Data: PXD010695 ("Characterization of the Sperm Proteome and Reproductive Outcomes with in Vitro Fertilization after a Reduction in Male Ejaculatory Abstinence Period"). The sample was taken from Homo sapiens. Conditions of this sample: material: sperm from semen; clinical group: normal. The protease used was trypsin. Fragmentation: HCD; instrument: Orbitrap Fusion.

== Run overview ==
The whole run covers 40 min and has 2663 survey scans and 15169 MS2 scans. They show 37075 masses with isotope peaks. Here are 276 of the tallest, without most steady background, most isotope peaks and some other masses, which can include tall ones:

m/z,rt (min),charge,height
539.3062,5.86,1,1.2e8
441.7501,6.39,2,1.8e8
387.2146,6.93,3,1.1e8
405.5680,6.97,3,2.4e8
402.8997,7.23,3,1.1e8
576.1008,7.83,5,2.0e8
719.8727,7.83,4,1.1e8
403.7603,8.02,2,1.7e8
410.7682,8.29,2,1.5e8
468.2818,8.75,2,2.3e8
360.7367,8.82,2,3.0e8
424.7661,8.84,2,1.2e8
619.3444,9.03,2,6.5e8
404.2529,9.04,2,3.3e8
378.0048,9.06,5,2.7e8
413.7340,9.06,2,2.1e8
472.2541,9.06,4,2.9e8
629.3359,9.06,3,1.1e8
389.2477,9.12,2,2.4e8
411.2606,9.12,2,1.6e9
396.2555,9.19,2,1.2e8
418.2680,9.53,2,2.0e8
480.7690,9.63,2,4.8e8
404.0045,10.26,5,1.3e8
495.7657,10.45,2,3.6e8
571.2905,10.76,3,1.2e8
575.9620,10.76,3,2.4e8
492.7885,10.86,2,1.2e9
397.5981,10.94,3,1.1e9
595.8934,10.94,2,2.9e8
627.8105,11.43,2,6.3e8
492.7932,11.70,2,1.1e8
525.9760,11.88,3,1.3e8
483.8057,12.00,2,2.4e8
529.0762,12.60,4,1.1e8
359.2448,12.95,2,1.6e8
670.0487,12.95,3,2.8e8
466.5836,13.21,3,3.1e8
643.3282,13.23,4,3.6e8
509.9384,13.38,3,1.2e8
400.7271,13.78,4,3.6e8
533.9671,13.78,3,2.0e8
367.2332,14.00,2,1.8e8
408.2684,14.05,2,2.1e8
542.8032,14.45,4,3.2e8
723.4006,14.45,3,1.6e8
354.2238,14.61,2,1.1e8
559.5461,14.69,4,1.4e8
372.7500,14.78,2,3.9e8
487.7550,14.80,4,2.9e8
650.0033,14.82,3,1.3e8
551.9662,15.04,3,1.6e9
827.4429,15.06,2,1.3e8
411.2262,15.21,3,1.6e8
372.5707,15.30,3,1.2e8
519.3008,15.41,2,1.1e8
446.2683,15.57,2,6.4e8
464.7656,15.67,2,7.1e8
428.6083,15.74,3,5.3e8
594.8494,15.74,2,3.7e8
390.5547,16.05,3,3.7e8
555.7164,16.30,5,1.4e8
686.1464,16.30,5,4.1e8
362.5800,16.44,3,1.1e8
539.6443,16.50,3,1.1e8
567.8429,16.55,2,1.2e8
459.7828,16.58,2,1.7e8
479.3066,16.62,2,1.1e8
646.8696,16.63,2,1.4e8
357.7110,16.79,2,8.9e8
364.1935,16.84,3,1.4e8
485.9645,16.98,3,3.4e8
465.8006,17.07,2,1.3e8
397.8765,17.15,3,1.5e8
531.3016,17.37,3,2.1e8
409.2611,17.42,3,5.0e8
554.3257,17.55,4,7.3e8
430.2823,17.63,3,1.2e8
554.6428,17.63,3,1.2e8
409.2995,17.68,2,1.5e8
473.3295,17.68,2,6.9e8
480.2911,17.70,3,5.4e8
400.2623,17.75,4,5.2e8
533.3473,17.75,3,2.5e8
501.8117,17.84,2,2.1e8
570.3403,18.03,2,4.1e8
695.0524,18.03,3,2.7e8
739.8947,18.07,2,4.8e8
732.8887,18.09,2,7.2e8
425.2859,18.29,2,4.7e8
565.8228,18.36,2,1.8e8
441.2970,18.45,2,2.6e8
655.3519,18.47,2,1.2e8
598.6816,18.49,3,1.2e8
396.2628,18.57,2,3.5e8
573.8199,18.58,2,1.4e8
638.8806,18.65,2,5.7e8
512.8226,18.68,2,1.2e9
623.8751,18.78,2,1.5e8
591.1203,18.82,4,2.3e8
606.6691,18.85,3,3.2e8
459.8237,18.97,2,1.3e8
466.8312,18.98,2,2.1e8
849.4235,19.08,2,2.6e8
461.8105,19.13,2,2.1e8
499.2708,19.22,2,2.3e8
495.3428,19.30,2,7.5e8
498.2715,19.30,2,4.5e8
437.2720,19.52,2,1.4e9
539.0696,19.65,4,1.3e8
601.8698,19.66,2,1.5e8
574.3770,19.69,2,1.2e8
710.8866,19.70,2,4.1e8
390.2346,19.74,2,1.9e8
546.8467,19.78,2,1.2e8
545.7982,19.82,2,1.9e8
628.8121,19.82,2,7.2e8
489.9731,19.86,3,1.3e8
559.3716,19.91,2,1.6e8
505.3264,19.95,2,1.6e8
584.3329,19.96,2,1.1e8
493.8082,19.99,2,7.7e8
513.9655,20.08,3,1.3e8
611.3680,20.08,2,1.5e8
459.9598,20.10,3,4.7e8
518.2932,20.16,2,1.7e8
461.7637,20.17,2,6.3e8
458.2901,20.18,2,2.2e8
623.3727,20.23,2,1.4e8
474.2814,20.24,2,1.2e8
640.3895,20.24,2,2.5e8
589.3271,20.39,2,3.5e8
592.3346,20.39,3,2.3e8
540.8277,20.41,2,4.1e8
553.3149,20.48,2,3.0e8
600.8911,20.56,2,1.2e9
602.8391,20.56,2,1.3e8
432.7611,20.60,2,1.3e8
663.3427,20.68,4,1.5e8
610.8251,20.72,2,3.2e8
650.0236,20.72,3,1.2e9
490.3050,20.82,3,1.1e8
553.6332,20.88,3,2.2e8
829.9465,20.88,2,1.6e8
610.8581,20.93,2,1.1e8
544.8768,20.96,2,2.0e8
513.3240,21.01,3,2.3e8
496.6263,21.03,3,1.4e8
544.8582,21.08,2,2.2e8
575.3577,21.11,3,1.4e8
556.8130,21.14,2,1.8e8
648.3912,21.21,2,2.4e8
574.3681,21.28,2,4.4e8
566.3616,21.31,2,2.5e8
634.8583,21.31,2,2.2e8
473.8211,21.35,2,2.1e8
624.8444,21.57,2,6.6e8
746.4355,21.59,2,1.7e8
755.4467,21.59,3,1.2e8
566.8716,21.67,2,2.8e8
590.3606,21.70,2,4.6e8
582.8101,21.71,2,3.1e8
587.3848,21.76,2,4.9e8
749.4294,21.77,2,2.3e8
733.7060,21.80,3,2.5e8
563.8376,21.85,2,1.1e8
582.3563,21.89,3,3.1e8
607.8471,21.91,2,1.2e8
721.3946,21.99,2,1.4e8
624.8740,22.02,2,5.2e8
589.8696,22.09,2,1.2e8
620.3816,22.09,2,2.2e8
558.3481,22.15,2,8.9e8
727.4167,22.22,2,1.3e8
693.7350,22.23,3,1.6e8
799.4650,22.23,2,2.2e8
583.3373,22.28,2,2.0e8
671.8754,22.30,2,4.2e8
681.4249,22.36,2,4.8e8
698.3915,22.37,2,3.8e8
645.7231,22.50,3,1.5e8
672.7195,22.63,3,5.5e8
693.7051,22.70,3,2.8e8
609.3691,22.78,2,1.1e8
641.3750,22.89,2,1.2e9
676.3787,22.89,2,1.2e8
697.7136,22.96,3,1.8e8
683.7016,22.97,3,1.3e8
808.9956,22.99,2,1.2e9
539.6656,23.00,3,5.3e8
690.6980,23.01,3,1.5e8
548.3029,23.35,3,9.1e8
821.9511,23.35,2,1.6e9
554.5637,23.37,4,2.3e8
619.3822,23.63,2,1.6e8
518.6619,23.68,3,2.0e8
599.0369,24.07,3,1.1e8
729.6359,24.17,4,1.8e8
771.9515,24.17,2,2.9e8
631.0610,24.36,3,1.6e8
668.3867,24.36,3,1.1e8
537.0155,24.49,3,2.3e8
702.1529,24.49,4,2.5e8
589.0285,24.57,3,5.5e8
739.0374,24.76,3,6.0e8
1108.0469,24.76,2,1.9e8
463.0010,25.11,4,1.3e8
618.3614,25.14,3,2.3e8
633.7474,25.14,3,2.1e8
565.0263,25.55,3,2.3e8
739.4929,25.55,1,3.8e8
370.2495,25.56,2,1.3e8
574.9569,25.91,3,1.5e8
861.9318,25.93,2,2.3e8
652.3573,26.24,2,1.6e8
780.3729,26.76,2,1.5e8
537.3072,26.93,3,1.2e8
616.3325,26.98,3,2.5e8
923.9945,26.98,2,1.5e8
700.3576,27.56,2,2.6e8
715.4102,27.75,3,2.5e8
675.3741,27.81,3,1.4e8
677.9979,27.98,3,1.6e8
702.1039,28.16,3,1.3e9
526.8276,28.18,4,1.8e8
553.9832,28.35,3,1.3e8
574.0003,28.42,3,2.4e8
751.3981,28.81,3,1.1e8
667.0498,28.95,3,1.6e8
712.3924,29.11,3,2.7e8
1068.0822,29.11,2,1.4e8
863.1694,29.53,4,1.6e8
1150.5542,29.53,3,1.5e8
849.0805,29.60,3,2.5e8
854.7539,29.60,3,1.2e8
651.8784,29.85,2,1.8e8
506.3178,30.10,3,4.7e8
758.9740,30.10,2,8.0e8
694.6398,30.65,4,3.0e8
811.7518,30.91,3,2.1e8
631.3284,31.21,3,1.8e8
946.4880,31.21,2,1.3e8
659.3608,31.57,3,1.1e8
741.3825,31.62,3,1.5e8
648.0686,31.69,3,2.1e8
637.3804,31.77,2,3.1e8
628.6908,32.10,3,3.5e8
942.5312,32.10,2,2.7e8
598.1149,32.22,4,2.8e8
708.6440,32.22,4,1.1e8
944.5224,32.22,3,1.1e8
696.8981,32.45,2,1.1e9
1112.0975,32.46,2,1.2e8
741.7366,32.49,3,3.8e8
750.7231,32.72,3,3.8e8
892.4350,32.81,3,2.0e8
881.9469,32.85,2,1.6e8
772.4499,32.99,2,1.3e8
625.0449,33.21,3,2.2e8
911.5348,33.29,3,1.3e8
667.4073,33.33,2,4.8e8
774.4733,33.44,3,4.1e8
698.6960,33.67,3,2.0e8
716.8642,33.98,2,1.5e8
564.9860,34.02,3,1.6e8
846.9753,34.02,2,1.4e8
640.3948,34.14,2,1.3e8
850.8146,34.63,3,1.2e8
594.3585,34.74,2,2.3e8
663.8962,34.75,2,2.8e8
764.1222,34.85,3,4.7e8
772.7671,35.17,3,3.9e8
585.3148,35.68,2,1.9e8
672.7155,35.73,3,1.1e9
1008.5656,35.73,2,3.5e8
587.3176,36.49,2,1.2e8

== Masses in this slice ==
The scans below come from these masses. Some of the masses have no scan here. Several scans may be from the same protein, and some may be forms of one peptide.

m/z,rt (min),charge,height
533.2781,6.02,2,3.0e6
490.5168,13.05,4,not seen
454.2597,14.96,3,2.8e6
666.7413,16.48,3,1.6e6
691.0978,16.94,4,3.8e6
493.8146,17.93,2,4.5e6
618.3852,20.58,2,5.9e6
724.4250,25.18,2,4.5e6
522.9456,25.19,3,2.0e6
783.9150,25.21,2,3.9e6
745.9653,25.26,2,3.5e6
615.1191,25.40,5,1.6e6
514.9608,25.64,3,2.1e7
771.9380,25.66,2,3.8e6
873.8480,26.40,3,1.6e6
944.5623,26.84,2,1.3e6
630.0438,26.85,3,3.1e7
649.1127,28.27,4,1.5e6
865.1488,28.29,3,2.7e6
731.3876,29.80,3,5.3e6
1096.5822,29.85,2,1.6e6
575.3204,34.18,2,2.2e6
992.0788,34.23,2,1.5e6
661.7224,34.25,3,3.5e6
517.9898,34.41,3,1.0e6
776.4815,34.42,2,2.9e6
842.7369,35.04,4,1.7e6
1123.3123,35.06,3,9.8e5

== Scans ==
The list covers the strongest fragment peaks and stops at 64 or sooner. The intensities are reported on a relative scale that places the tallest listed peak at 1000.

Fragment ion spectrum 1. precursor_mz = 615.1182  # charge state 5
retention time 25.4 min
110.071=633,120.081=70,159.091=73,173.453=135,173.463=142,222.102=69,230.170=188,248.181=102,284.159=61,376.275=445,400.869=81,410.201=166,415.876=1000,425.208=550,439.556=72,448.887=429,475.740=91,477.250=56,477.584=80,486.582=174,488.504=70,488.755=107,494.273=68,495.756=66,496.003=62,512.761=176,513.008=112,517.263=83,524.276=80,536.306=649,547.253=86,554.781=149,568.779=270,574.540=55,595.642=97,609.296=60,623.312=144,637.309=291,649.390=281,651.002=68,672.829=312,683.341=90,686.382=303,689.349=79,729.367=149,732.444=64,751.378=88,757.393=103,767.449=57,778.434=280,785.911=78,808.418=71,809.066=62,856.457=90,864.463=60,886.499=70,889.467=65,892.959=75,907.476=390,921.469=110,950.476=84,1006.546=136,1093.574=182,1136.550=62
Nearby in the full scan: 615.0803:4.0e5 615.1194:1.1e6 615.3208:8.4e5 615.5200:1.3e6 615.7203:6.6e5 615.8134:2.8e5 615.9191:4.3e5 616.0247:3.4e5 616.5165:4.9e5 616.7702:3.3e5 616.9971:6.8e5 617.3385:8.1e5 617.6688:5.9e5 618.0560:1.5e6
Peptide: [+229.1629]-RC[+57.0215]EAFGWHAIIVDGHSVEELC[+57.0215]K[+229.1629] (confidence 0.99)
From: Transketolase (TKT, P29401)
Assigned peaks: imm H at 110.071 | imm F at 120.081 | imm W at 159.091 | tag ion at 230.170 | y1 at 376.275 | b8+++ at 425.208 | b9+++ at 448.887 | b6++ at 475.740 | b10+++ at 486.582 | b11+++ at 524.276 | y2 at 536.306 | b7++ at 568.779 | b13+++ at 595.642 | b8++ at 637.309 | y3 at 649.390 | b9++ at 672.829 | b16+++ at 689.349 | b10++ at 729.367 | y11++ at 751.378 | y4 at 778.434 | b11++ at 785.911 | y13++ at 864.463 | y5-H2O at 889.467 | b13++ at 892.959 | y5 at 907.476 | b14++ at 921.469 | b6 at 950.476 | y6 at 1006.546 | y7 at 1093.574 | b7 at 1136.550

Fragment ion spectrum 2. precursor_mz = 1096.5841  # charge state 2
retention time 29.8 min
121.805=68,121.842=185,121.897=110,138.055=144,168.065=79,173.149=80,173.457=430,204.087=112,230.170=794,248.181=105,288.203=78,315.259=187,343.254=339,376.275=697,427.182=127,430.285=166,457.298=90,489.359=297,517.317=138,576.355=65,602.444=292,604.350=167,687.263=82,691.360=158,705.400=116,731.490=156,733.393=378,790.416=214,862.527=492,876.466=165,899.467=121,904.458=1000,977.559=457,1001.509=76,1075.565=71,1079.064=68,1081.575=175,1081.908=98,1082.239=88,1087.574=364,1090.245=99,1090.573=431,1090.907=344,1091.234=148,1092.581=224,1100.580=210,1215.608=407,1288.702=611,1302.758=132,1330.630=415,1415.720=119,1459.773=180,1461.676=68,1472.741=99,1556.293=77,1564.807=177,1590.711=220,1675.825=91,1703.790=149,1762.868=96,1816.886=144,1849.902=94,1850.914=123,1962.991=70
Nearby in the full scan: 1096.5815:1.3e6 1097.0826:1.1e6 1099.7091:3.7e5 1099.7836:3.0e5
Peptide: [+229.1629]-LSSSEGNPVDDMELIK[+229.1629] (confidence 0.99)
From: Dynein axonemal heavy chain 1 (DNAH1, Q9P2D7)
Assigned peaks: tag ion at 230.170 | a1 at 315.259 | b1 at 343.254 | y1 at 376.275 | int. PVDD at 427.182 | b2 at 430.285 | y2 at 489.359 | b3 at 517.317 | a4 at 576.355 | y3 at 602.444 | b4 at 604.350 | int. PVDDME at 687.263 | a5 at 705.400 | y4 at 731.490 | b5 at 733.393 | b6 at 790.416 | y5 at 862.527 | a7 at 876.466 | b7 at 904.458 | y6 at 977.559 | b8 at 1001.509 | y7-NH3 at 1075.565 | precursor-H2O++ at 1087.574 | y7 at 1092.581 | b9 at 1100.580 | b10 at 1215.608 | y9 at 1288.702 | b11 at 1330.630 | y11 at 1459.773 | b12 at 1461.676 | b13 at 1590.711 | y13 at 1675.825 | b14 at 1703.790 | y14 at 1762.868 | b15 at 1816.886 | y15 at 1849.902 | y15 M+1 at 1850.914

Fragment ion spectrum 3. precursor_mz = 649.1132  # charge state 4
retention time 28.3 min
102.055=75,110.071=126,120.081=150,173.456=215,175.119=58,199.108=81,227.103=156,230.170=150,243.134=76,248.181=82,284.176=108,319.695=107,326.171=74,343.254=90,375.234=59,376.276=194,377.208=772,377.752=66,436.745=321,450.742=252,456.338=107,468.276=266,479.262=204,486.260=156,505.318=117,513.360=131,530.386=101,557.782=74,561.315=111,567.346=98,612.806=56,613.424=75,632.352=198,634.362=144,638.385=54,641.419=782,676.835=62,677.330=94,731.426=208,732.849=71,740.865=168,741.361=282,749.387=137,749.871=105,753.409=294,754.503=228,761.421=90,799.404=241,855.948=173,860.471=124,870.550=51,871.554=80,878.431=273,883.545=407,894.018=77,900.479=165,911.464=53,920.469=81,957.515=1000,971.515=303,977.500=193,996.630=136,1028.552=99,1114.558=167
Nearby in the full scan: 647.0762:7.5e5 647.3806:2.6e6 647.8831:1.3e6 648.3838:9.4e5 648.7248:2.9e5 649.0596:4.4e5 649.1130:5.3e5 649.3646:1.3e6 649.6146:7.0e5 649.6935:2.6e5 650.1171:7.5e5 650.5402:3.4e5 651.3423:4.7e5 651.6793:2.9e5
Peptide: [+229.1629]-ILGQIELVQQQHVEDEEK[+229.1629] (confidence 0.99)
From: Dynein axonemal heavy chain 1 (DNAH1, Q9P2D7)
Assigned peaks: imm E at 102.055 | imm H at 110.071 | tag ion at 230.170 | int. IE at 243.134 | b1 at 343.254 | y1 at 376.276 | b2 at 456.338 | y2 at 505.318 | b3 at 513.360 | y7++ at 557.782 | y8-H2O++ at 612.806 | a4 at 613.424 | y3 at 634.362 | b4 at 641.419 | y9-H2O++ at 676.835 | y9-NH3++ at 677.330 | y10-H2O++ at 740.865 | y10-NH3++ at 741.361 | y4 at 749.387 | y10++ at 749.871 | b5 at 754.503 | y11++ at 799.404 | y12++ at 855.948 | y5 at 878.431 | b6 at 883.545 | y13-H2O++ at 911.464 | y13++ at 920.469 | y6 at 977.500 | b7 at 996.630 | y7 at 1114.558

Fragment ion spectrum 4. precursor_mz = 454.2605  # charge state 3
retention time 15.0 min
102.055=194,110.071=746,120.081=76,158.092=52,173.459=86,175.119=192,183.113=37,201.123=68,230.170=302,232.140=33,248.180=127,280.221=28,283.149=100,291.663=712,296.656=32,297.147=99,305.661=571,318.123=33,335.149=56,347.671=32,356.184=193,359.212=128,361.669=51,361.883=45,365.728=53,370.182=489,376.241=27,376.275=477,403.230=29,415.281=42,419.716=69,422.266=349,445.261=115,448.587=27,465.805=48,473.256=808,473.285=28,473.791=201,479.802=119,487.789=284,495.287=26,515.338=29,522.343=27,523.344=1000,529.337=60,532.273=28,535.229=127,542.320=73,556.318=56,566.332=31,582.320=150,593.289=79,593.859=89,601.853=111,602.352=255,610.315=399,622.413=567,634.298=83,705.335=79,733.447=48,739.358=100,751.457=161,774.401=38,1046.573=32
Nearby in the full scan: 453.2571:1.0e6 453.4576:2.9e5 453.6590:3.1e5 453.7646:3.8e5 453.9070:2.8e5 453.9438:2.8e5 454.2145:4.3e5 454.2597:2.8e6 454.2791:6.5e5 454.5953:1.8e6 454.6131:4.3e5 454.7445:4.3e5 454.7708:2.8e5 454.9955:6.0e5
Peptide: [+229.1629]-ENHEVFK[+229.1629] (confidence 0.99)
From: Rho GTPase-activating protein 35 (ARHGAP35, Q9NRY4)
Assigned peaks: imm E at 102.055 | imm H at 110.071 | imm F at 120.081 | tag ion at 230.170 | b3-H2O++ at 296.656 | b3-NH3++ at 297.147 | b3++ at 305.661 | b1 at 359.212 | b4-NH3++ at 361.669 | b4++ at 370.182 | y1 at 376.275 | b5++ at 419.716 | a2 at 445.261 | precursor-NH3+++ at 448.587 | b2 at 473.256 | y2 at 523.344 | a3 at 582.320 | b3-NH3 at 593.289 | b3 at 610.315 | y3 at 622.413 | y4-H2O at 733.447 | b4 at 739.358 | y4 at 751.457

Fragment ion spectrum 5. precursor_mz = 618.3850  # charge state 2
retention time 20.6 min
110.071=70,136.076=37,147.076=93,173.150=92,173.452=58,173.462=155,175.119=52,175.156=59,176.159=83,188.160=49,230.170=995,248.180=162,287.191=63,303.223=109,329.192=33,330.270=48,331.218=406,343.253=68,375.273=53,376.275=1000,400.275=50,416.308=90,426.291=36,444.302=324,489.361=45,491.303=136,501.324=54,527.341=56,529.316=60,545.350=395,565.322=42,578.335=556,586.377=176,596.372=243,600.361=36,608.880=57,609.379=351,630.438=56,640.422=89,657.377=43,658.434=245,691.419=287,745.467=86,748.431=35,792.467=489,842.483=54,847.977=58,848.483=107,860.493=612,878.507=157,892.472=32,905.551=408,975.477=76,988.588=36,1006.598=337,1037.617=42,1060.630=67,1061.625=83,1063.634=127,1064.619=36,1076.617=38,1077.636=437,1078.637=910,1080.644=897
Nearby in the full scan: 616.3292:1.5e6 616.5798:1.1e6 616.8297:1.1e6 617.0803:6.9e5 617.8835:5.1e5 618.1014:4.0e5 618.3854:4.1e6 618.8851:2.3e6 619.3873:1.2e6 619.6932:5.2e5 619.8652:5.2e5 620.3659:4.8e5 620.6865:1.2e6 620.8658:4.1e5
Peptide: [+229.1629]-TLTISDK[+229.1629] (confidence 0.99)
From: Dynein axonemal heavy chain 1 (DNAH1, Q9P2D7)
Assigned peaks: tag ion at 230.170 | a1 at 303.223 | b1 at 331.218 | y1 at 376.275 | a2 at 416.308 | b2-H2O at 426.291 | b2 at 444.302 | y2 at 491.303 | b3-H2O at 527.341 | b3 at 545.350 | y3 at 578.335 | precursor-H2O++ at 609.379 | a4 at 630.438 | b4-H2O at 640.422 | b4 at 658.434 | y4 at 691.419 | b5 at 745.467 | y5 at 792.467 | b6-H2O at 842.483 | b6 at 860.493 | y6 at 905.551

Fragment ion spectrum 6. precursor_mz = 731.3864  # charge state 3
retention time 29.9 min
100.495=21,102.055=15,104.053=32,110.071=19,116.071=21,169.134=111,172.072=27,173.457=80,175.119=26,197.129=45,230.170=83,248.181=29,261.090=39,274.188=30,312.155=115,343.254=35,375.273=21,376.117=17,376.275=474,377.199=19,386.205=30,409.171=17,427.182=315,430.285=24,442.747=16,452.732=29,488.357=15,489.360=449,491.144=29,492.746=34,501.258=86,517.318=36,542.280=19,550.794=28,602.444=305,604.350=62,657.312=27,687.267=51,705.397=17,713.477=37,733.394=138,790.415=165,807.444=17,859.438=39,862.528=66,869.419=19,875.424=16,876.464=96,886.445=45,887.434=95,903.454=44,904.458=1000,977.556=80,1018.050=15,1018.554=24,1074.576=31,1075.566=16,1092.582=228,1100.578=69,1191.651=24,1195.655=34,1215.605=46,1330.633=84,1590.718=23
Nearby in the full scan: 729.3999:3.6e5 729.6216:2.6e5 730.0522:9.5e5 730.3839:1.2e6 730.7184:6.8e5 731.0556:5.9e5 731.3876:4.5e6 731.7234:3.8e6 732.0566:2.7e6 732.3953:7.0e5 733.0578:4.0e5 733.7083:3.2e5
Same neutral mass as scan 2, in a different charge state and at about the same time. Shared peaks include scan 2's b11, b13, y1, y2, y3, y5, y6 and y7.
Peptide: [+229.1629]-LSSSEGNPVDDMELIK[+229.1629] (confidence 0.99)
From: Dynein axonemal heavy chain 1 (DNAH1, Q9P2D7)
Assigned peaks: imm E at 102.055 | imm M at 104.053 | int. PV-CO at 169.134 | int. GN at 172.072 | int. PV at 197.129 | tag ion at 230.170 | int. ME at 261.090 | int. PVD at 312.155 | b1 at 343.254 | int. DME at 376.117 | y1 at 376.275 | int. PVDD at 427.182 | b2 at 430.285 | y2 at 489.360 | int. DDME at 491.144 | b3 at 517.318 | y3 at 602.444 | b4 at 604.350 | int. PVDDME at 687.267 | a5 at 705.397 | y4-H2O at 713.477 | b5 at 733.394 | b6 at 790.415 | y5 at 862.528 | a7 at 876.464 | b7-H2O at 886.445 | b7-NH3 at 887.434 | b7 at 904.458 | y6 at 977.556 | y7-H2O at 1074.576 | y7 at 1092.582 | b9 at 1100.578 | y8 at 1191.651 | b10 at 1215.605 | b11 at 1330.633 | b13 at 1590.718

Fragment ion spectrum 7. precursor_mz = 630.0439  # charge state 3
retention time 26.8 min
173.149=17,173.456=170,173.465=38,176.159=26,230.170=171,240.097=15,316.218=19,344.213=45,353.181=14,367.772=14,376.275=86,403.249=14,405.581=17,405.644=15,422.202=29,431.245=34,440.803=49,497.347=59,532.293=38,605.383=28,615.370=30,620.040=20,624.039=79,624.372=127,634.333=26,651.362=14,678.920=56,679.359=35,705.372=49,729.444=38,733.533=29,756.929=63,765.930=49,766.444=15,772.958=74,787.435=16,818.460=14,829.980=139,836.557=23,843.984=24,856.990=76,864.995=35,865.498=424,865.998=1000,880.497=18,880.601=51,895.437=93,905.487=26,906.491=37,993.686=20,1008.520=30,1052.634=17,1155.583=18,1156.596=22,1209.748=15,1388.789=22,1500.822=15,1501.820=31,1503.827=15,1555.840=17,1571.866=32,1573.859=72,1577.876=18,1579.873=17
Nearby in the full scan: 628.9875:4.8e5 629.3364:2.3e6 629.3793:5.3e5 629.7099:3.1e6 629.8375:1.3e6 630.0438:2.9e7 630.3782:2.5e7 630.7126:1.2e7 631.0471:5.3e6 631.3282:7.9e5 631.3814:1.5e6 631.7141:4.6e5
Peptide: [+229.1629]-NSTFSEIFK[+229.1629]K[+229.1629] (confidence 0.99)
From: Transketolase (TKT, P29401)
Assigned peaks: tag ion at 230.170 | a1 at 316.218 | b1 at 344.213 | y1 at 376.275 | a2 at 403.249 | b2 at 431.245 | y3++ at 440.803 | y4++ at 497.347 | b3 at 532.293 | y6++ at 605.383 | precursor-H2O+++ at 624.039 | precursor-NH3+++ at 624.372 | a4 at 651.362 | y7++ at 678.920 | b4 at 679.359 | y8++ at 729.444 | y2 at 733.533 | b9++ at 756.929 | y9++ at 772.958 | y3 at 880.601 | b6 at 895.437 | y4 at 993.686 | b7 at 1008.520 | b8 at 1155.583 | b8 M+1 at 1156.596

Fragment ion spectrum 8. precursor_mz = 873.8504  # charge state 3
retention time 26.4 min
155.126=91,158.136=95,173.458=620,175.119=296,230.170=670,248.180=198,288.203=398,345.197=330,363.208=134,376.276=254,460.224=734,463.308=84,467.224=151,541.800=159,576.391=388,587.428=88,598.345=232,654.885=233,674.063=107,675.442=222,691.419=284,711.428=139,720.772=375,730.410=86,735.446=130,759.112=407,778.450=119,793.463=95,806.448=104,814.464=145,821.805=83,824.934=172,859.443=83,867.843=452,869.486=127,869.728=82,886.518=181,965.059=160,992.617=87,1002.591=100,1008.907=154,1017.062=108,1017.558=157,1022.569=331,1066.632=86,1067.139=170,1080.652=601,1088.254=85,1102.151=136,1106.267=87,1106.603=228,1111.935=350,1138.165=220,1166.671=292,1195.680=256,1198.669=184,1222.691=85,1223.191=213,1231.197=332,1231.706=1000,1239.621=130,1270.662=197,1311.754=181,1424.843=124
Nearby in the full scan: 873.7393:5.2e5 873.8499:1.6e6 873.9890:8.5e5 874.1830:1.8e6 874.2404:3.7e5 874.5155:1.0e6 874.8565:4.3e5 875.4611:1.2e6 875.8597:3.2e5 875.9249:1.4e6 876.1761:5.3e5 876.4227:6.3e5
Peptide: [+229.1629]-K[+229.1629]IYEK[+229.1629]PNSIEELAELR (confidence 0.99)
From: Dynein axonemal heavy chain 1 (DNAH1, Q9P2D7)
Assigned peaks: y1 at 175.119 | tag ion at 230.170 | y2 at 288.203 | b1 at 587.428 | b5++ at 675.442 | y6 at 730.410 | y12++ at 814.464 | precursor-H2O+++ at 867.843 | b4 at 992.617 | y15++ at 1017.062 | y15++ M+1 at 1017.558 | b12++ at 1066.632 | b12++ M+1 at 1067.139 | b13++ at 1102.151 | b14++ at 1166.671 | y11 at 1270.662

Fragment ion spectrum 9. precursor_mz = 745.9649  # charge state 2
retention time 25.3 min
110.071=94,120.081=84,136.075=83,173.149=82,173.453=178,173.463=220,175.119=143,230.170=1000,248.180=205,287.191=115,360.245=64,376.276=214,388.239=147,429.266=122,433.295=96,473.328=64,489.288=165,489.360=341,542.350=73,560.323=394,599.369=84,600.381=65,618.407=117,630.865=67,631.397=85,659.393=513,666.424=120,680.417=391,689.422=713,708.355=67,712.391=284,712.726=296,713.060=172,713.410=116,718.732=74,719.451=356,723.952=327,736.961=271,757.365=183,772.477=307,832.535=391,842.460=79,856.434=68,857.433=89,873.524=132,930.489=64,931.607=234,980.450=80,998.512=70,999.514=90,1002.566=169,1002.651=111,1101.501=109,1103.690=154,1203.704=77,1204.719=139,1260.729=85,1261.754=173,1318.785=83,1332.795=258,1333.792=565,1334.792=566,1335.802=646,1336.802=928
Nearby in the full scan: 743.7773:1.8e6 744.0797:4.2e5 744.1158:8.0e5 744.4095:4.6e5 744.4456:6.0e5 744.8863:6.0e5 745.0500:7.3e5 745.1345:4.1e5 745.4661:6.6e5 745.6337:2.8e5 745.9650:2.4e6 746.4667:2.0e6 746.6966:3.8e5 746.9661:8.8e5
Peptide: [+229.1629]-GTTAVLTEK[+229.1629]I (confidence 0.99)
From: Proteasome subunit beta type-7 (PSMB7, Q99436)
Assigned peaks: tag ion at 230.170 | b1 at 287.191 | a2 at 360.245 | b2 at 388.239 | b3 at 489.288 | y2 at 489.360 | b4 at 560.323 | y3 at 618.407 | a5 at 631.397 | b5 at 659.393 | b9++ at 680.417 | y4 at 719.451 | precursor-H2O++ at 736.961 | b6 at 772.477 | y5 at 832.535 | b7 at 873.524 | y6 at 931.607 | b8 at 1002.566 | y7 at 1002.651 | y8 at 1103.690

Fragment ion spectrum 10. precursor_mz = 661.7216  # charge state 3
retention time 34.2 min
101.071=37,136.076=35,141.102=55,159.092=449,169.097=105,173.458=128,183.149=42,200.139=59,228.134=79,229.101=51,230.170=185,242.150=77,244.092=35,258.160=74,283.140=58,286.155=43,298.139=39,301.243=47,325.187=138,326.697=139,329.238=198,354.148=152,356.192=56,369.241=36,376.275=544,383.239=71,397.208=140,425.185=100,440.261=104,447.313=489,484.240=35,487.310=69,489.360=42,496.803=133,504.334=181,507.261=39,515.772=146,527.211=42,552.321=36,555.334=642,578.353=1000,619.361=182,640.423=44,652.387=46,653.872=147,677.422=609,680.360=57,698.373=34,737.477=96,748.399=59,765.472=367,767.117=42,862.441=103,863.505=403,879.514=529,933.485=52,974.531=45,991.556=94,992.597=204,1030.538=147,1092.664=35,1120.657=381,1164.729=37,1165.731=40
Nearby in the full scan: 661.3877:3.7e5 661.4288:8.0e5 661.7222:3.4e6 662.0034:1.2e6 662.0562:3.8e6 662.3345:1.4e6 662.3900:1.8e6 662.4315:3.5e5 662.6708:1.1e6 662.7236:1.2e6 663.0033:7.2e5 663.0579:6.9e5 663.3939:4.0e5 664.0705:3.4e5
Peptide: [+229.1629]-VPEPINLQWVMAK[+229.1629] (confidence 0.99)
From: Dynein axonemal heavy chain 1 (DNAH1, Q9P2D7)
Assigned peaks: imm Q at 101.071 | imm W at 159.092 | int. IN-CO at 200.139 | int. IN at 228.134 | tag ion at 230.170 | int. LQ at 242.150 | int. WV-CO at 258.160 | int. WV at 286.155 | a1 at 301.243 | int. PIN at 325.187 | b1 at 329.238 | int. NLQ at 356.192 | y1 at 376.275 | y2 at 447.313 | b3 at 555.334 | y3 at 578.353 | b4 at 652.387 | y4 at 677.422 | a5 at 737.477 | b5 at 765.472 | y5 at 863.505 | b6 at 879.514 | y6-NH3 at 974.531 | y6 at 991.556 | b7 at 992.597 | a8 at 1092.664 | b8 at 1120.657

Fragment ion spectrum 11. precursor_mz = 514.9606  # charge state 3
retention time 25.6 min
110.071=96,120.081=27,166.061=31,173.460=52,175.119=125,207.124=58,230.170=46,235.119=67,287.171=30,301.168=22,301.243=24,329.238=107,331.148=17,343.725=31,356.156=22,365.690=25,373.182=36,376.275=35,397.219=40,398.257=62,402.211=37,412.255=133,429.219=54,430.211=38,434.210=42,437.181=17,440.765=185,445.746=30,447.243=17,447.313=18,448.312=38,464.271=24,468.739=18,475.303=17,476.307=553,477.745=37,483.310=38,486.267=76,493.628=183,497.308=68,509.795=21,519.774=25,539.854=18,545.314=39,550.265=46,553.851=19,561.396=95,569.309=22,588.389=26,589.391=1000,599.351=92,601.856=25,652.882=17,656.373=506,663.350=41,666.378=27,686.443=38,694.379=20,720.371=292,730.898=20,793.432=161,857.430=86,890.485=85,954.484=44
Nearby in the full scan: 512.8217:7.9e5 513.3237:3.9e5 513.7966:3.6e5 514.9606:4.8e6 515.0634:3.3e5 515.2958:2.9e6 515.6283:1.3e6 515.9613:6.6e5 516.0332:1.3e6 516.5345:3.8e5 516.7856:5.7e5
Peptide: [+229.1629]-VFIPHGLIM[+15.9949]DR (confidence 0.99)
From: Hypoxanthine-guanine phosphoribosyltransferase (HPRT1, P00492)
Assigned peaks: imm H at 110.071 | imm F at 120.081 | y1 at 175.119 | int. PH-CO at 207.124 | tag ion at 230.170 | int. PH at 235.119 | a1 at 301.243 | b1 at 329.238 | y3-CH4SO at 373.182 | y7-CH4SO++ at 397.219 | b5++ at 412.255 | y7++ at 429.219 | y3 at 437.181 | b6++ at 440.765 | y8-CH4SO++ at 445.746 | a2 at 448.312 | y8-H2O++ at 468.739 | b2 at 476.307 | y8++ at 477.745 | y4-CH4SO at 486.267 | precursor-CH4SO+++ at 493.628 | b7++ at 497.308 | y4 at 550.265 | b8++ at 553.851 | a3 at 561.396 | b3 at 589.391 | y5-CH4SO at 599.351 | y6-CH4SO at 656.373 | y5 at 663.350 | b4 at 686.443 | y6 at 720.371 | y7-CH4SO at 793.432 | y7 at 857.430 | y8-CH4SO at 890.485 | y8 at 954.484

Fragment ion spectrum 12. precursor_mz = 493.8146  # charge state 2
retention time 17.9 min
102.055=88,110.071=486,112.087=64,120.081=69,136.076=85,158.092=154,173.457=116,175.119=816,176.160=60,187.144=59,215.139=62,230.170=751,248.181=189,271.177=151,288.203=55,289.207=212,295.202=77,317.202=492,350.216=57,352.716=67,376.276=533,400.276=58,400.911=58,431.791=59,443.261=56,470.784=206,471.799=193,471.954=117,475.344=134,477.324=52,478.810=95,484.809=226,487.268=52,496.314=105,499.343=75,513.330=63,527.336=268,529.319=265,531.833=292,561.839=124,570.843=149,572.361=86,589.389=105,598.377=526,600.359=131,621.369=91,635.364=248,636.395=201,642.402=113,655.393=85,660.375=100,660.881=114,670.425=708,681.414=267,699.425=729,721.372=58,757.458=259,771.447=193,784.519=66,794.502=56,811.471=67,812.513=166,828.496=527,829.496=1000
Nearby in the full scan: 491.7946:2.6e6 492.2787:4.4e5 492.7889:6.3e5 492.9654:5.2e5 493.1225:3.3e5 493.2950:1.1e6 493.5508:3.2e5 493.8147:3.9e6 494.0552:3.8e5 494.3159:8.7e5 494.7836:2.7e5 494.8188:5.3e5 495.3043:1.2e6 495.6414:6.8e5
Peptide: [+229.1629]-SPIATIR (confidence 0.90)
From: WD repeat-containing protein 37 (WDR37, Q9Y2I8)
Assigned peaks: imm R-NH3 at 112.087 | y1-NH3 at 158.092 | y1 at 175.119 | tag ion at 230.170 | y2-NH3 at 271.177 | y2 at 288.203 | a1 at 289.207 | b1 at 317.202 | y4-NH3 at 443.261 | precursor-H2O++ at 484.809 | int. PIATI at 496.314 | a3 at 499.343 | b3 at 527.336 | b4 at 598.377 | y6 at 670.425 | b5-H2O at 681.414 | b5 at 699.425 | a6 at 784.519 | b6-H2O at 794.502 | b6 at 812.513

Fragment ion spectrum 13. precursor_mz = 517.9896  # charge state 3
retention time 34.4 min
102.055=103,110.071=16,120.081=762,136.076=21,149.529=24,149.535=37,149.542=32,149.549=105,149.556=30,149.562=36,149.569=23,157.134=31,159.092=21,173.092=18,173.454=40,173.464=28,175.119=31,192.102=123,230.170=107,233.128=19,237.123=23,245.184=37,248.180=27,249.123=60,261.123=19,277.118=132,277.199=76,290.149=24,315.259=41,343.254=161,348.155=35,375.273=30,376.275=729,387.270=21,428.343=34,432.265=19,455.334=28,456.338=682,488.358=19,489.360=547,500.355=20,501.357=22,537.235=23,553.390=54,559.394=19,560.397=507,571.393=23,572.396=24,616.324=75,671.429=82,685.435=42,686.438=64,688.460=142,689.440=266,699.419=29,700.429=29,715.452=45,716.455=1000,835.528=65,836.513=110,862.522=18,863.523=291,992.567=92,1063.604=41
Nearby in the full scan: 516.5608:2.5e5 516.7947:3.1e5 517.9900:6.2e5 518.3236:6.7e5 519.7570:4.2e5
Peptide: [+229.1629]-IIPYFEALK[+229.1629] (confidence 0.99)
From: Rho GTPase-activating protein 35 (ARHGAP35, Q9NRY4)
Assigned peaks: imm E at 102.055 | imm F at 120.081 | imm Y at 136.076 | tag ion at 230.170 | int. PY-CO at 233.128 | y2++ at 245.184 | int. FE-CO at 249.123 | int. PY at 261.123 | int. FE at 277.118 | a1 at 315.259 | b1 at 343.254 | int. FEA at 348.155 | y1 at 376.275 | a2 at 428.343 | b2 at 456.338 | y2 at 489.360 | int. PYFE at 537.235 | b3 at 553.390 | y3 at 560.397 | y4-H2O at 671.429 | a4 at 688.460 | y4 at 689.440 | b4 at 716.455 | a5 at 835.528 | y5 at 836.513 | b5 at 863.523 | b6 at 992.567 | b7 at 1063.604

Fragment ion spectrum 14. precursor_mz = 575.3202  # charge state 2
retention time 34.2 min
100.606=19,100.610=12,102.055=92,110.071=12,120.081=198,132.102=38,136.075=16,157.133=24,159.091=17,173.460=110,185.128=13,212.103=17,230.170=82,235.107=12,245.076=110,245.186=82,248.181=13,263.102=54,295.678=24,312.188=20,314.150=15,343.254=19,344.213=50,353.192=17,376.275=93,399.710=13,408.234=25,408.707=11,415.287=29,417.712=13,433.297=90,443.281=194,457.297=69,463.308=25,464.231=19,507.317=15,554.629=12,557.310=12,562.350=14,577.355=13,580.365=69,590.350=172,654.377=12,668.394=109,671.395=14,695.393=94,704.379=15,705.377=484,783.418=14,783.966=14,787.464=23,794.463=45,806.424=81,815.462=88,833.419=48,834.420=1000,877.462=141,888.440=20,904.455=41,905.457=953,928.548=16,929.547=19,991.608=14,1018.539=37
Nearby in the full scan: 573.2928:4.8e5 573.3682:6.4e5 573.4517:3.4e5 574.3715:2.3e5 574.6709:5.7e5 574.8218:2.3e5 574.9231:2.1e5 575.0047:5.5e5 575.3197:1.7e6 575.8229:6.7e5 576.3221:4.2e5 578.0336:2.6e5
Peptide: [+229.1629]-NVFDEAIL (confidence 0.99)
From: Cell division control protein 42 homolog (CDC42, P60953)
Assigned peaks: imm E at 102.055 | imm F at 120.081 | y1 at 132.102 | int. AI-CO at 157.133 | int. AI at 185.128 | tag ion at 230.170 | int. FD-CO at 235.107 | int. DE at 245.076 | y2 at 245.186 | int. FD at 263.102 | b1 at 344.213 | a2 at 415.287 | b2 at 443.281 | a3 at 562.350 | b3 at 590.350 | b4 at 705.377 | y7 at 806.424 | b5 at 834.420 | a6 at 877.462 | b6 at 905.457 | b7 at 1018.539

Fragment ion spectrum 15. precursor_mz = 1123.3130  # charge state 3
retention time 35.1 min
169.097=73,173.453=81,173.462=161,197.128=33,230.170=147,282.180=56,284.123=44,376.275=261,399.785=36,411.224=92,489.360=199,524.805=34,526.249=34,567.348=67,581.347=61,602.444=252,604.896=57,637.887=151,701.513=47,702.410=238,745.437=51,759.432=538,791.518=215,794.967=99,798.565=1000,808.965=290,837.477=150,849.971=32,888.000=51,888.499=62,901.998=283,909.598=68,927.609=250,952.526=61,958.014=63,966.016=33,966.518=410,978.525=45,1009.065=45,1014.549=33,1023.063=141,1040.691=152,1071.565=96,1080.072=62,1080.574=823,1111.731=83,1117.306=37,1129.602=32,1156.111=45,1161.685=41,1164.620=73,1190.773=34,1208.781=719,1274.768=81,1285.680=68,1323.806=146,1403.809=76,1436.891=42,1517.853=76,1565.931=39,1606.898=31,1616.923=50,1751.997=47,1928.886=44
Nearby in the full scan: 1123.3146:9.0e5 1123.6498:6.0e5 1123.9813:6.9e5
Peptide: [+229.1629]-FGK[+229.1629]PC[+57.0215]LLENVGEELDPALEPVLLK[+229.1629] (confidence 0.99)
From: Dynein axonemal heavy chain 1 (DNAH1, Q9P2D7)
Assigned peaks: int. PA at 169.097 | int. PV at 197.128 | tag ion at 230.170 | int. PAL at 282.180 | int. DPA at 284.123 | y1 at 376.275 | y5++ at 399.785 | int. PALE at 411.224 | y2 at 489.360 | b5++ at 524.805 | b6++ at 581.347 | y3 at 602.444 | y9++ at 604.896 | b7++ at 637.887 | y4 at 701.513 | b8++ at 702.410 | b9++ at 759.432 | b3 at 791.518 | y5 at 798.565 | b10++ at 808.965 | b11++ at 837.477 | b12++ at 901.998 | y6-H2O at 909.598 | y6 at 927.609 | b13-NH3++ at 958.014 | b13++ at 966.518 | b14-NH3++ at 1014.549 | b14++ at 1023.063 | y7 at 1040.691 | b15-H2O++ at 1071.565 | b15++ at 1080.574 | y8 at 1111.731 | precursor-H2O+++ at 1117.306 | b17-NH3++ at 1156.111 | b6 at 1161.685 | b17++ at 1164.620 | y9-H2O at 1190.773 | y9 at 1208.781 | b7 at 1274.768 | b19++ at 1285.680 | y10 at 1323.806 | b8 at 1403.809 | y11 at 1436.891 | b9 at 1517.853 | y12 at 1565.931 | b10 at 1616.923 | y14 at 1751.997

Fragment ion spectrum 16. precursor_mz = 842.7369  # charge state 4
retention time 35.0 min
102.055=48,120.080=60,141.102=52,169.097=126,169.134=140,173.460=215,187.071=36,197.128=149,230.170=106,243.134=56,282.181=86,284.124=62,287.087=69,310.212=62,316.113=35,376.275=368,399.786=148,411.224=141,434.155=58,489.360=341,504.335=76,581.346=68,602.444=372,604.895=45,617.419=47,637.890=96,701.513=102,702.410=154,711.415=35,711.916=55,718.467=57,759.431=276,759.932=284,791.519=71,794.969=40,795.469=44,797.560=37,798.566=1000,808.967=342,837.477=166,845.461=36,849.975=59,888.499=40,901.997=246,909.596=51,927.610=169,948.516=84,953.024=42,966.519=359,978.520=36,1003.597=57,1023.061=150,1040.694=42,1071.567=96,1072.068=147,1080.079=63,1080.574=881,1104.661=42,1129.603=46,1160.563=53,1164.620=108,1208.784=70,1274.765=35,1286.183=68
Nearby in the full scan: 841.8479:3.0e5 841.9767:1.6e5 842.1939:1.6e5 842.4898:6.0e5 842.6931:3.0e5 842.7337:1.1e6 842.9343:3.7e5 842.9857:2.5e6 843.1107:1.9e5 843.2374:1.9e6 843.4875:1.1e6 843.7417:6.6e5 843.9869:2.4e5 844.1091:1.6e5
The same neutral mass as scan 15, at another charge and at about the same time. Recurring here: scan 15's y3, y4, y5, y5++, y6, y7, y9 and y9++.
Peptide: [+229.1629]-FGK[+229.1629]PC[+57.0215]LLENVGEELDPALEPVLLK[+229.1629] (confidence 0.99)
From: Dynein axonemal heavy chain 1 (DNAH1, Q9P2D7)
Assigned peaks: imm E at 102.055 | imm F at 120.080 | int. PA-CO at 141.102 | int. PA at 169.097 | int. PV-CO at 169.134 | int. GE at 187.071 | int. PV at 197.128 | tag ion at 230.170 | int. LE at 243.134 | int. PAL at 282.181 | int. DPA at 284.124 | int. PVL at 310.212 | int. GEE at 316.113 | y1 at 376.275 | y5++ at 399.786 | int. PALE at 411.224 | y2 at 489.360 | b6++ at 581.346 | y3 at 602.444 | y9++ at 604.895 | b7++ at 637.890 | y4 at 701.513 | b8++ at 702.410 | b9++ at 759.431 | b9++ M+1 at 759.932 | b3 at 791.519 | y5 at 798.566 | b10++ at 808.967 | b11++ at 837.477 | b12++ at 901.997 | y6-H2O at 909.596 | y6 at 927.610 | b13++ at 966.519 | b14++ at 1023.061 | y7 at 1040.694 | b15-H2O++ at 1071.567 | b15-NH3++ at 1072.068 | b15++ at 1080.574 | b17++ at 1164.620 | y9 at 1208.784 | b7 at 1274.765

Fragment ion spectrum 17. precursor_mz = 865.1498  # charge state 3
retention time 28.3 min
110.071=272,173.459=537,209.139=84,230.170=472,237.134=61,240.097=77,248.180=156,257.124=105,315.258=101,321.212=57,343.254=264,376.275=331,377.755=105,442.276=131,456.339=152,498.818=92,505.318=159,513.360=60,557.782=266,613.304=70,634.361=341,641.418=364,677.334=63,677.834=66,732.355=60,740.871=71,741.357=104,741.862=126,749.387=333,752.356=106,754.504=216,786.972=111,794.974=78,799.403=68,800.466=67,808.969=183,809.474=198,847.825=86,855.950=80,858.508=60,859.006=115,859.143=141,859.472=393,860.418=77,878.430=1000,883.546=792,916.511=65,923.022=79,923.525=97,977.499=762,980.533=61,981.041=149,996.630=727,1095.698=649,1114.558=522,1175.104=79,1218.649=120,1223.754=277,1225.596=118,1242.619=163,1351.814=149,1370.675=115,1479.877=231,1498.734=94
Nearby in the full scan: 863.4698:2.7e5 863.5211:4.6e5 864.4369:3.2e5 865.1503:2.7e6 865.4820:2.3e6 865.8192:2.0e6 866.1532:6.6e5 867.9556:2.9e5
The same neutral mass as scan 3, in a different charge state and at about the same time. Recurring here: scan 3's y3, y4, y5, y6, y7, y7++, y11++ and y12++.
Peptide: [+229.1629]-ILGQIELVQQQHVEDEEK[+229.1629] (confidence 0.99)
From: Dynein axonemal heavy chain 1 (DNAH1, Q9P2D7)
Assigned peaks: imm H at 110.071 | int. HV-CO at 209.139 | tag ion at 230.170 | int. HV at 237.134 | int. QQ at 257.124 | a1 at 315.258 | b1 at 343.254 | y1 at 376.275 | b2 at 456.339 | y2 at 505.318 | b3 at 513.360 | y7++ at 557.782 | y8-NH3++ at 613.304 | y3 at 634.361 | b4 at 641.418 | y9-NH3++ at 677.334 | y9-NH3++ M+1 at 677.834 | y4-NH3 at 732.355 | y10-H2O++ at 740.871 | y10-NH3++ at 741.357 | y10-NH3++ M+1 at 741.862 | y4 at 749.387 | b5 at 754.504 | y11++ at 799.403 | b12++ at 808.969 | b12++ M+1 at 809.474 | y12++ at 855.950 | b13++ at 858.508 | b13++ M+1 at 859.006 | precursor-H2O+++ at 859.143 | precursor-NH3+++ at 859.472 | y5-H2O at 860.418 | y5 at 878.430 | b6 at 883.546 | b14++ at 923.022 | b14++ M+1 at 923.525 | y6 at 977.499 | b15++ at 980.533 | b7 at 996.630 | b8 at 1095.698 | y7 at 1114.558 | b9 at 1223.754 | y8-NH3 at 1225.596 | y8 at 1242.619 | b10 at 1351.814 | y9 at 1370.675 | b11 at 1479.877 | y10 at 1498.734

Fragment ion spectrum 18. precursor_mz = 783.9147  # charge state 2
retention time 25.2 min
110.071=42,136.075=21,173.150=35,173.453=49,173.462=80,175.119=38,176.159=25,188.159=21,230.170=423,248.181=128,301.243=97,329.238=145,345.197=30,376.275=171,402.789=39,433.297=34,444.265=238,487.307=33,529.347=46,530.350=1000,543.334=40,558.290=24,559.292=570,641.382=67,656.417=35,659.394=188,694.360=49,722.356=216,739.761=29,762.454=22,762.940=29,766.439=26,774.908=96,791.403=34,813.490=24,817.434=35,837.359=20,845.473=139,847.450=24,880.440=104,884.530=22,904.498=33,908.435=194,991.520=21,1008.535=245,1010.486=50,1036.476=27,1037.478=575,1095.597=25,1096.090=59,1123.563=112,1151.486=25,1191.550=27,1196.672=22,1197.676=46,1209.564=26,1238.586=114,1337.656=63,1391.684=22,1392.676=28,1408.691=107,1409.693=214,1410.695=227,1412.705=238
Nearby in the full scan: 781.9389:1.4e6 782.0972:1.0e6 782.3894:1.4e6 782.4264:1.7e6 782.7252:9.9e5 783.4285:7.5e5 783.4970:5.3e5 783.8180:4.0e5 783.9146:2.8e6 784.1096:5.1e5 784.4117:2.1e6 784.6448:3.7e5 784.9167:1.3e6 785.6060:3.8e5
Peptide: [+229.1629]-VDDYWEPGK[+229.1629] (confidence 0.99)
From: Dynein axonemal heavy chain 1 (DNAH1, Q9P2D7)
Assigned peaks: imm Y at 136.075 | tag ion at 230.170 | a1 at 301.243 | b1 at 329.238 | y1 at 376.275 | y2 at 433.297 | b2 at 444.265 | y3 at 530.350 | b3 at 559.292 | y4-H2O at 641.382 | y4 at 659.394 | a4 at 694.360 | b4 at 722.356 | precursor-H2O++ at 774.908 | y5 at 845.473 | a5 at 880.440 | b5 at 908.435 | y6 at 1008.535 | b6 at 1037.478 | y7 at 1123.563 | b8 at 1191.550 | y8 at 1238.586

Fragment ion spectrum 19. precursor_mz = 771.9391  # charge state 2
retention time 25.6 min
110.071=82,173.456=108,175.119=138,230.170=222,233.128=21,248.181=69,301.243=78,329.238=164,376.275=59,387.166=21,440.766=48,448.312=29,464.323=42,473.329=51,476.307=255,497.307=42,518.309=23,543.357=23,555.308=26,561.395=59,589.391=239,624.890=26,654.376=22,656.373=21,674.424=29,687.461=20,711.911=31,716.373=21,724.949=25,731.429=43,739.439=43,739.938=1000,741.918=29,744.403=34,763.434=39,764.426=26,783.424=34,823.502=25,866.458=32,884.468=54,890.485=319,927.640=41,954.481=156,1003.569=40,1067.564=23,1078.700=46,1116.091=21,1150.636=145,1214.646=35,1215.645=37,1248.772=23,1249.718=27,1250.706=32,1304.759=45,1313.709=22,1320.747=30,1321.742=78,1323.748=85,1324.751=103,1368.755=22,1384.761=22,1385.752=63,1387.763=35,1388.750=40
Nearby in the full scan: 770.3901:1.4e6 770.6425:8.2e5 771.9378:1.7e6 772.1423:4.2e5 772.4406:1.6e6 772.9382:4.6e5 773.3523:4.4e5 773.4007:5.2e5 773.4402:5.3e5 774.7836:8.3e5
The same neutral mass as scan 11, at another charge and at about the same time. The peaks in common include scan 11's b1, b2, b3, b6++, b7++, y1 and y8.
Peptide: [+229.1629]-VFIPHGLIM[+15.9949]DR (confidence 0.99)
From: Hypoxanthine-guanine phosphoribosyltransferase (HPRT1, P00492)
Assigned peaks: imm H at 110.071 | y1 at 175.119 | tag ion at 230.170 | a1 at 301.243 | b1 at 329.238 | b6++ at 440.766 | a2 at 448.312 | b2 at 476.307 | b7++ at 497.307 | int. PHGLI at 518.309 | a3 at 561.395 | b3 at 589.391 | y6-CH4SO at 656.373 | precursor-CH4SO++ at 739.938 | b5 at 823.502 | y8-CH4SO at 890.485 | y8 at 954.481 | y9-CH4SO at 1003.569 | y9 at 1067.564 | y10-CH4SO at 1150.636 | b10-CH4SO at 1304.759 | b10 at 1368.755

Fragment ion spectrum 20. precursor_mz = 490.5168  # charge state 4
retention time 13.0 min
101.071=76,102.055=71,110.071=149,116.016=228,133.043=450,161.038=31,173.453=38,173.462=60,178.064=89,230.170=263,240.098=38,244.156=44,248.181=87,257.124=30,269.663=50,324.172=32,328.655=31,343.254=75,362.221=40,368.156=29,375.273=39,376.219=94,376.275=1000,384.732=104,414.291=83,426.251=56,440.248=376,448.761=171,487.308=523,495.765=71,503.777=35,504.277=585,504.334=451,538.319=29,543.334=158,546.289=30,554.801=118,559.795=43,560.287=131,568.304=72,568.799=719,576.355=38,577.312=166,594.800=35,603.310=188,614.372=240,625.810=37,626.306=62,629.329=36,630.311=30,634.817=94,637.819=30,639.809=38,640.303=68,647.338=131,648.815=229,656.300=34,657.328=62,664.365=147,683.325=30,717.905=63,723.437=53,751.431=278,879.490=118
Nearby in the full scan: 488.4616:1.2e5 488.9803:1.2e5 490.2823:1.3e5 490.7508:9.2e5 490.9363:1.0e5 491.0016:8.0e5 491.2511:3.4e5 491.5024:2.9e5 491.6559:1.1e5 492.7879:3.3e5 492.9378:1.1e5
Peptide: no confident match

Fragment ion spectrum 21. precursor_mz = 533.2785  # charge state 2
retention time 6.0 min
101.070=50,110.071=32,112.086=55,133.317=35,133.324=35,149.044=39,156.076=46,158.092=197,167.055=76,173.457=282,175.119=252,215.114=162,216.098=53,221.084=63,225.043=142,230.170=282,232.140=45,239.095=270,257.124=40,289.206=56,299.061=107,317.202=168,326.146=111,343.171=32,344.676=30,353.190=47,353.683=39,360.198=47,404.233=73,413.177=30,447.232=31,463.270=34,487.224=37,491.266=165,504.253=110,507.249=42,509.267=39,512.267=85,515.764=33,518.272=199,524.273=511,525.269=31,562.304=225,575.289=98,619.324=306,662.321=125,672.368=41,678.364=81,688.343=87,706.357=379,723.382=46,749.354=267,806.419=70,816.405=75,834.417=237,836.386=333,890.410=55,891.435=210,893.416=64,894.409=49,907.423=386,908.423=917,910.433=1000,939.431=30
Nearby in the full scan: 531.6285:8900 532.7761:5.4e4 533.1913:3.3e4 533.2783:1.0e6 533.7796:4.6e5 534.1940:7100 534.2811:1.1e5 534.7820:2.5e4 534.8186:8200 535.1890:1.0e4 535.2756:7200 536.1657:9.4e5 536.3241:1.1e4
Peptide: [+229.1629]-SSSAGSQGR (confidence 0.99)
From: Dynein axonemal heavy chain 1 (DNAH1, Q9P2D7)
Assigned peaks: imm Q at 101.070 | imm R-NH3 at 112.086 | y1-NH3 at 158.092 | y1 at 175.119 | y2-NH3 at 215.114 | int. SQ at 216.098 | tag ion at 230.170 | y2 at 232.140 | a1 at 289.206 | b1 at 317.202 | y3-NH3 at 343.171 | y3 at 360.198 | b2 at 404.233 | y4 at 447.232 | a3 at 463.270 | y5-NH3 at 487.224 | b3 at 491.266 | y5 at 504.253 | precursor-H2O++ at 524.273 | b4 at 562.304 | y6 at 575.289 | b5 at 619.324 | y7 at 662.321 | a6 at 678.364 | b6-H2O at 688.343 | b6 at 706.357 | y8 at 749.354 | a7 at 806.419 | b7-H2O at 816.405 | b7 at 834.417 | b8 at 891.435

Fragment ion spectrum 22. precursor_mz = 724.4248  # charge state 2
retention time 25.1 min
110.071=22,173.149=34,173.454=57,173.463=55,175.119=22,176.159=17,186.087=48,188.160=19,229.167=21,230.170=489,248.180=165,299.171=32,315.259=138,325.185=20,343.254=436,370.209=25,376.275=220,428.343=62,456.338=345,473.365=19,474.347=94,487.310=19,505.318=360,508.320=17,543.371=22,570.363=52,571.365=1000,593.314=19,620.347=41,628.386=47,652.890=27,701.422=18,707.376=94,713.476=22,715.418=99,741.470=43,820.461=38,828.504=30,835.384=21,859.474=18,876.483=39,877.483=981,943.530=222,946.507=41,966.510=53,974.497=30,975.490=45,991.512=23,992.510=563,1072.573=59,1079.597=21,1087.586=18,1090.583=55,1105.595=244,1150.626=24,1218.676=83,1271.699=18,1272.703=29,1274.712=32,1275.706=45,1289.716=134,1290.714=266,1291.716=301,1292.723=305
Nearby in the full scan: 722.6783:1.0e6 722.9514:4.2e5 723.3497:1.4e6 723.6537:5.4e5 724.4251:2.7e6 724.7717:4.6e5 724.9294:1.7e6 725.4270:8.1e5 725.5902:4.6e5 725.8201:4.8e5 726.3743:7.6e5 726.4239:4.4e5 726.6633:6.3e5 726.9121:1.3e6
Peptide: [+229.1629]-LIN[+0.9840]GLSDEK[+229.1629] (confidence 0.99)
From: Dynein axonemal heavy chain 1 (DNAH1, Q9P2D7)
Assigned peaks: tag ion at 230.170 | a1 at 315.259 | b1 at 343.254 | y1 at 376.275 | a2 at 428.343 | b2 at 456.338 | y2-H2O at 487.310 | y2 at 505.318 | a3 at 543.371 | b3 at 571.365 | y3 at 620.347 | b4 at 628.386 | y4 at 707.376 | a5 at 713.476 | precursor-H2O++ at 715.418 | b5 at 741.470 | y5 at 820.461 | b6 at 828.504 | y6-H2O at 859.474 | y6 at 877.483 | b7 at 943.530 | y7-H2O at 974.497 | y7-NH3 at 975.490 | y7 at 992.510 | b8 at 1072.573 | y8-H2O at 1087.586 | y8 at 1105.595

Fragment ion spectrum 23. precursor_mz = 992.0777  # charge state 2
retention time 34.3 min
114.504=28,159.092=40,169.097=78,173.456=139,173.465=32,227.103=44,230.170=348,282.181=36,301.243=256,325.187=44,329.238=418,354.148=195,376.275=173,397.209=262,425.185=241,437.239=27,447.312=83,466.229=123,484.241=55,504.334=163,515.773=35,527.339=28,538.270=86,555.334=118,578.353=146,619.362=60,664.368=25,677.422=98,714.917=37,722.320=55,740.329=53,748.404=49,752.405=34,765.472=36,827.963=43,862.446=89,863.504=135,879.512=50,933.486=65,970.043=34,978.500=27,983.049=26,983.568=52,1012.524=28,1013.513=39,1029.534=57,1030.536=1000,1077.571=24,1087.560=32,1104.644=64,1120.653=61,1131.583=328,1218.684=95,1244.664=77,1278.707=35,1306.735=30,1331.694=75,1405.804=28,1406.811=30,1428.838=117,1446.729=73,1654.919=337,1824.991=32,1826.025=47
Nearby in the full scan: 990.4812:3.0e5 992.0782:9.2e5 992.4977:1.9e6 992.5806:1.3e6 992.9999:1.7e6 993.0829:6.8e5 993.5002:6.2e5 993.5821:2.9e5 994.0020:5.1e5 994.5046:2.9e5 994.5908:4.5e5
The same neutral mass as scan 10, in a different charge state and at about the same time. Shared peaks include that scan's b5, b6, b8, y1, y2, y3, y4 and y5.
Peptide: [+229.1629]-VPEPINLQWVMAK[+229.1629] (confidence 0.99)
From: Dynein axonemal heavy chain 1 (DNAH1, Q9P2D7)
Assigned peaks: imm W at 159.092 | tag ion at 230.170 | a1 at 301.243 | int. PIN at 325.187 | b1 at 329.238 | y1 at 376.275 | int. PEPI at 437.239 | y2 at 447.312 | a3 at 527.339 | b3 at 555.334 | y3 at 578.353 | int. PEPINL at 664.368 | y4 at 677.422 | y10++ at 714.917 | int. PINLQW at 752.405 | b5 at 765.472 | y12++ at 827.963 | y5 at 863.504 | b6 at 879.512 | precursor-NH3++ at 983.568 | y7 at 1104.644 | b8 at 1120.653 | y8 at 1218.684 | b9 at 1306.735 | b10 at 1405.804 | b10 M+1 at 1406.811 | y12 at 1654.919

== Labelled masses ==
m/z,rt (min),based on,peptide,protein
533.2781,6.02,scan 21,[+229.1629]-SSSAGSQGR,DNAH1
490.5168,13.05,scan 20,unknown,-
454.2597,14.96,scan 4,[+229.1629]-ENHEVFK[+229.1629],ARHGAP35
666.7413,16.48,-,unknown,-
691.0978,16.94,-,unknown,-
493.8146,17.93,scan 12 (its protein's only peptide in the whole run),[+229.1629]-SPIATIR,WDR37 (rests on one peptide)
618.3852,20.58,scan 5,[+229.1629]-TLTISDK[+229.1629],DNAH1
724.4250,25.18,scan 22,[+229.1629]-LIN[+0.9840]GLSDEK[+229.1629],DNAH1
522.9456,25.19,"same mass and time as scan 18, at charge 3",[+229.1629]-VDDYWEPGK[+229.1629],DNAH1
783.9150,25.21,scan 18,[+229.1629]-VDDYWEPGK[+229.1629],DNAH1
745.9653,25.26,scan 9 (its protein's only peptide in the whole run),[+229.1629]-GTTAVLTEK[+229.1629]I,PSMB7 (rests on one peptide)
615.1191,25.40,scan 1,[+229.1629]-RC[+57.0215]EAFGWHAIIVDGHSVEELC[+57.0215]K[+229.1629],TKT
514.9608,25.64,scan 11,[+229.1629]-VFIPHGLIM[+15.9949]DR,HPRT1
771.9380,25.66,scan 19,[+229.1629]-VFIPHGLIM[+15.9949]DR,HPRT1
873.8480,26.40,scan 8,[+229.1629]-K[+229.1629]IYEK[+229.1629]PNSIEELAELR,DNAH1
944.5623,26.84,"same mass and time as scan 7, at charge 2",[+229.1629]-NSTFSEIFK[+229.1629]K[+229.1629],TKT
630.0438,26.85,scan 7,[+229.1629]-NSTFSEIFK[+229.1629]K[+229.1629],TKT
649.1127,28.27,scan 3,[+229.1629]-ILGQIELVQQQHVEDEEK[+229.1629],DNAH1
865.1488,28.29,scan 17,[+229.1629]-ILGQIELVQQQHVEDEEK[+229.1629],DNAH1
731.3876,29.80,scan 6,[+229.1629]-LSSSEGNPVDDMELIK[+229.1629],DNAH1
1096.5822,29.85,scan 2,[+229.1629]-LSSSEGNPVDDMELIK[+229.1629],DNAH1
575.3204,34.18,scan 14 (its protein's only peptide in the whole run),[+229.1629]-NVFDEAIL,CDC42 (rests on one peptide)
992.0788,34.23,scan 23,[+229.1629]-VPEPINLQWVMAK[+229.1629],DNAH1
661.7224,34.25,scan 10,[+229.1629]-VPEPINLQWVMAK[+229.1629],DNAH1
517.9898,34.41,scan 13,[+229.1629]-IIPYFEALK[+229.1629],ARHGAP35
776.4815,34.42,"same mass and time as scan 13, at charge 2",[+229.1629]-IIPYFEALK[+229.1629],ARHGAP35
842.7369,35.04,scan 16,[+229.1629]-FGK[+229.1629]PC[+57.0215]LLENVGEELDPALEPVLLK[+229.1629],DNAH1
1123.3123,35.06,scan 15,[+229.1629]-FGK[+229.1629]PC[+57.0215]LLENVGEELDPALEPVLLK[+229.1629],DNAH1

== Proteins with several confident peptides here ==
- Scans 1 and 7: 2 peptides of Transketolase (TKT, P29401). These scans cover residues 205-226 and 344-353 of its 623 residues.
- Scans 2, 3, 5, 6, 8, 10, 15, 16, 17, 18, 21, 22 and 23: 9 peptides of Dynein axonemal heavy chain 1 (DNAH1, Q9P2D7). These scans cover residues 853-868, 920-937, 2234-2240, 2975-2983, 3122-3130, 3273-3296, 3398-3413, 3976-3984 and 3999-4011 of its 4265 residues.
- Scans 4 and 13: 2 peptides of Rho GTPase-activating protein 35 (ARHGAP35, Q9NRY4). These scans cover residues 256-264 and 1367-1373 of its 1499 residues.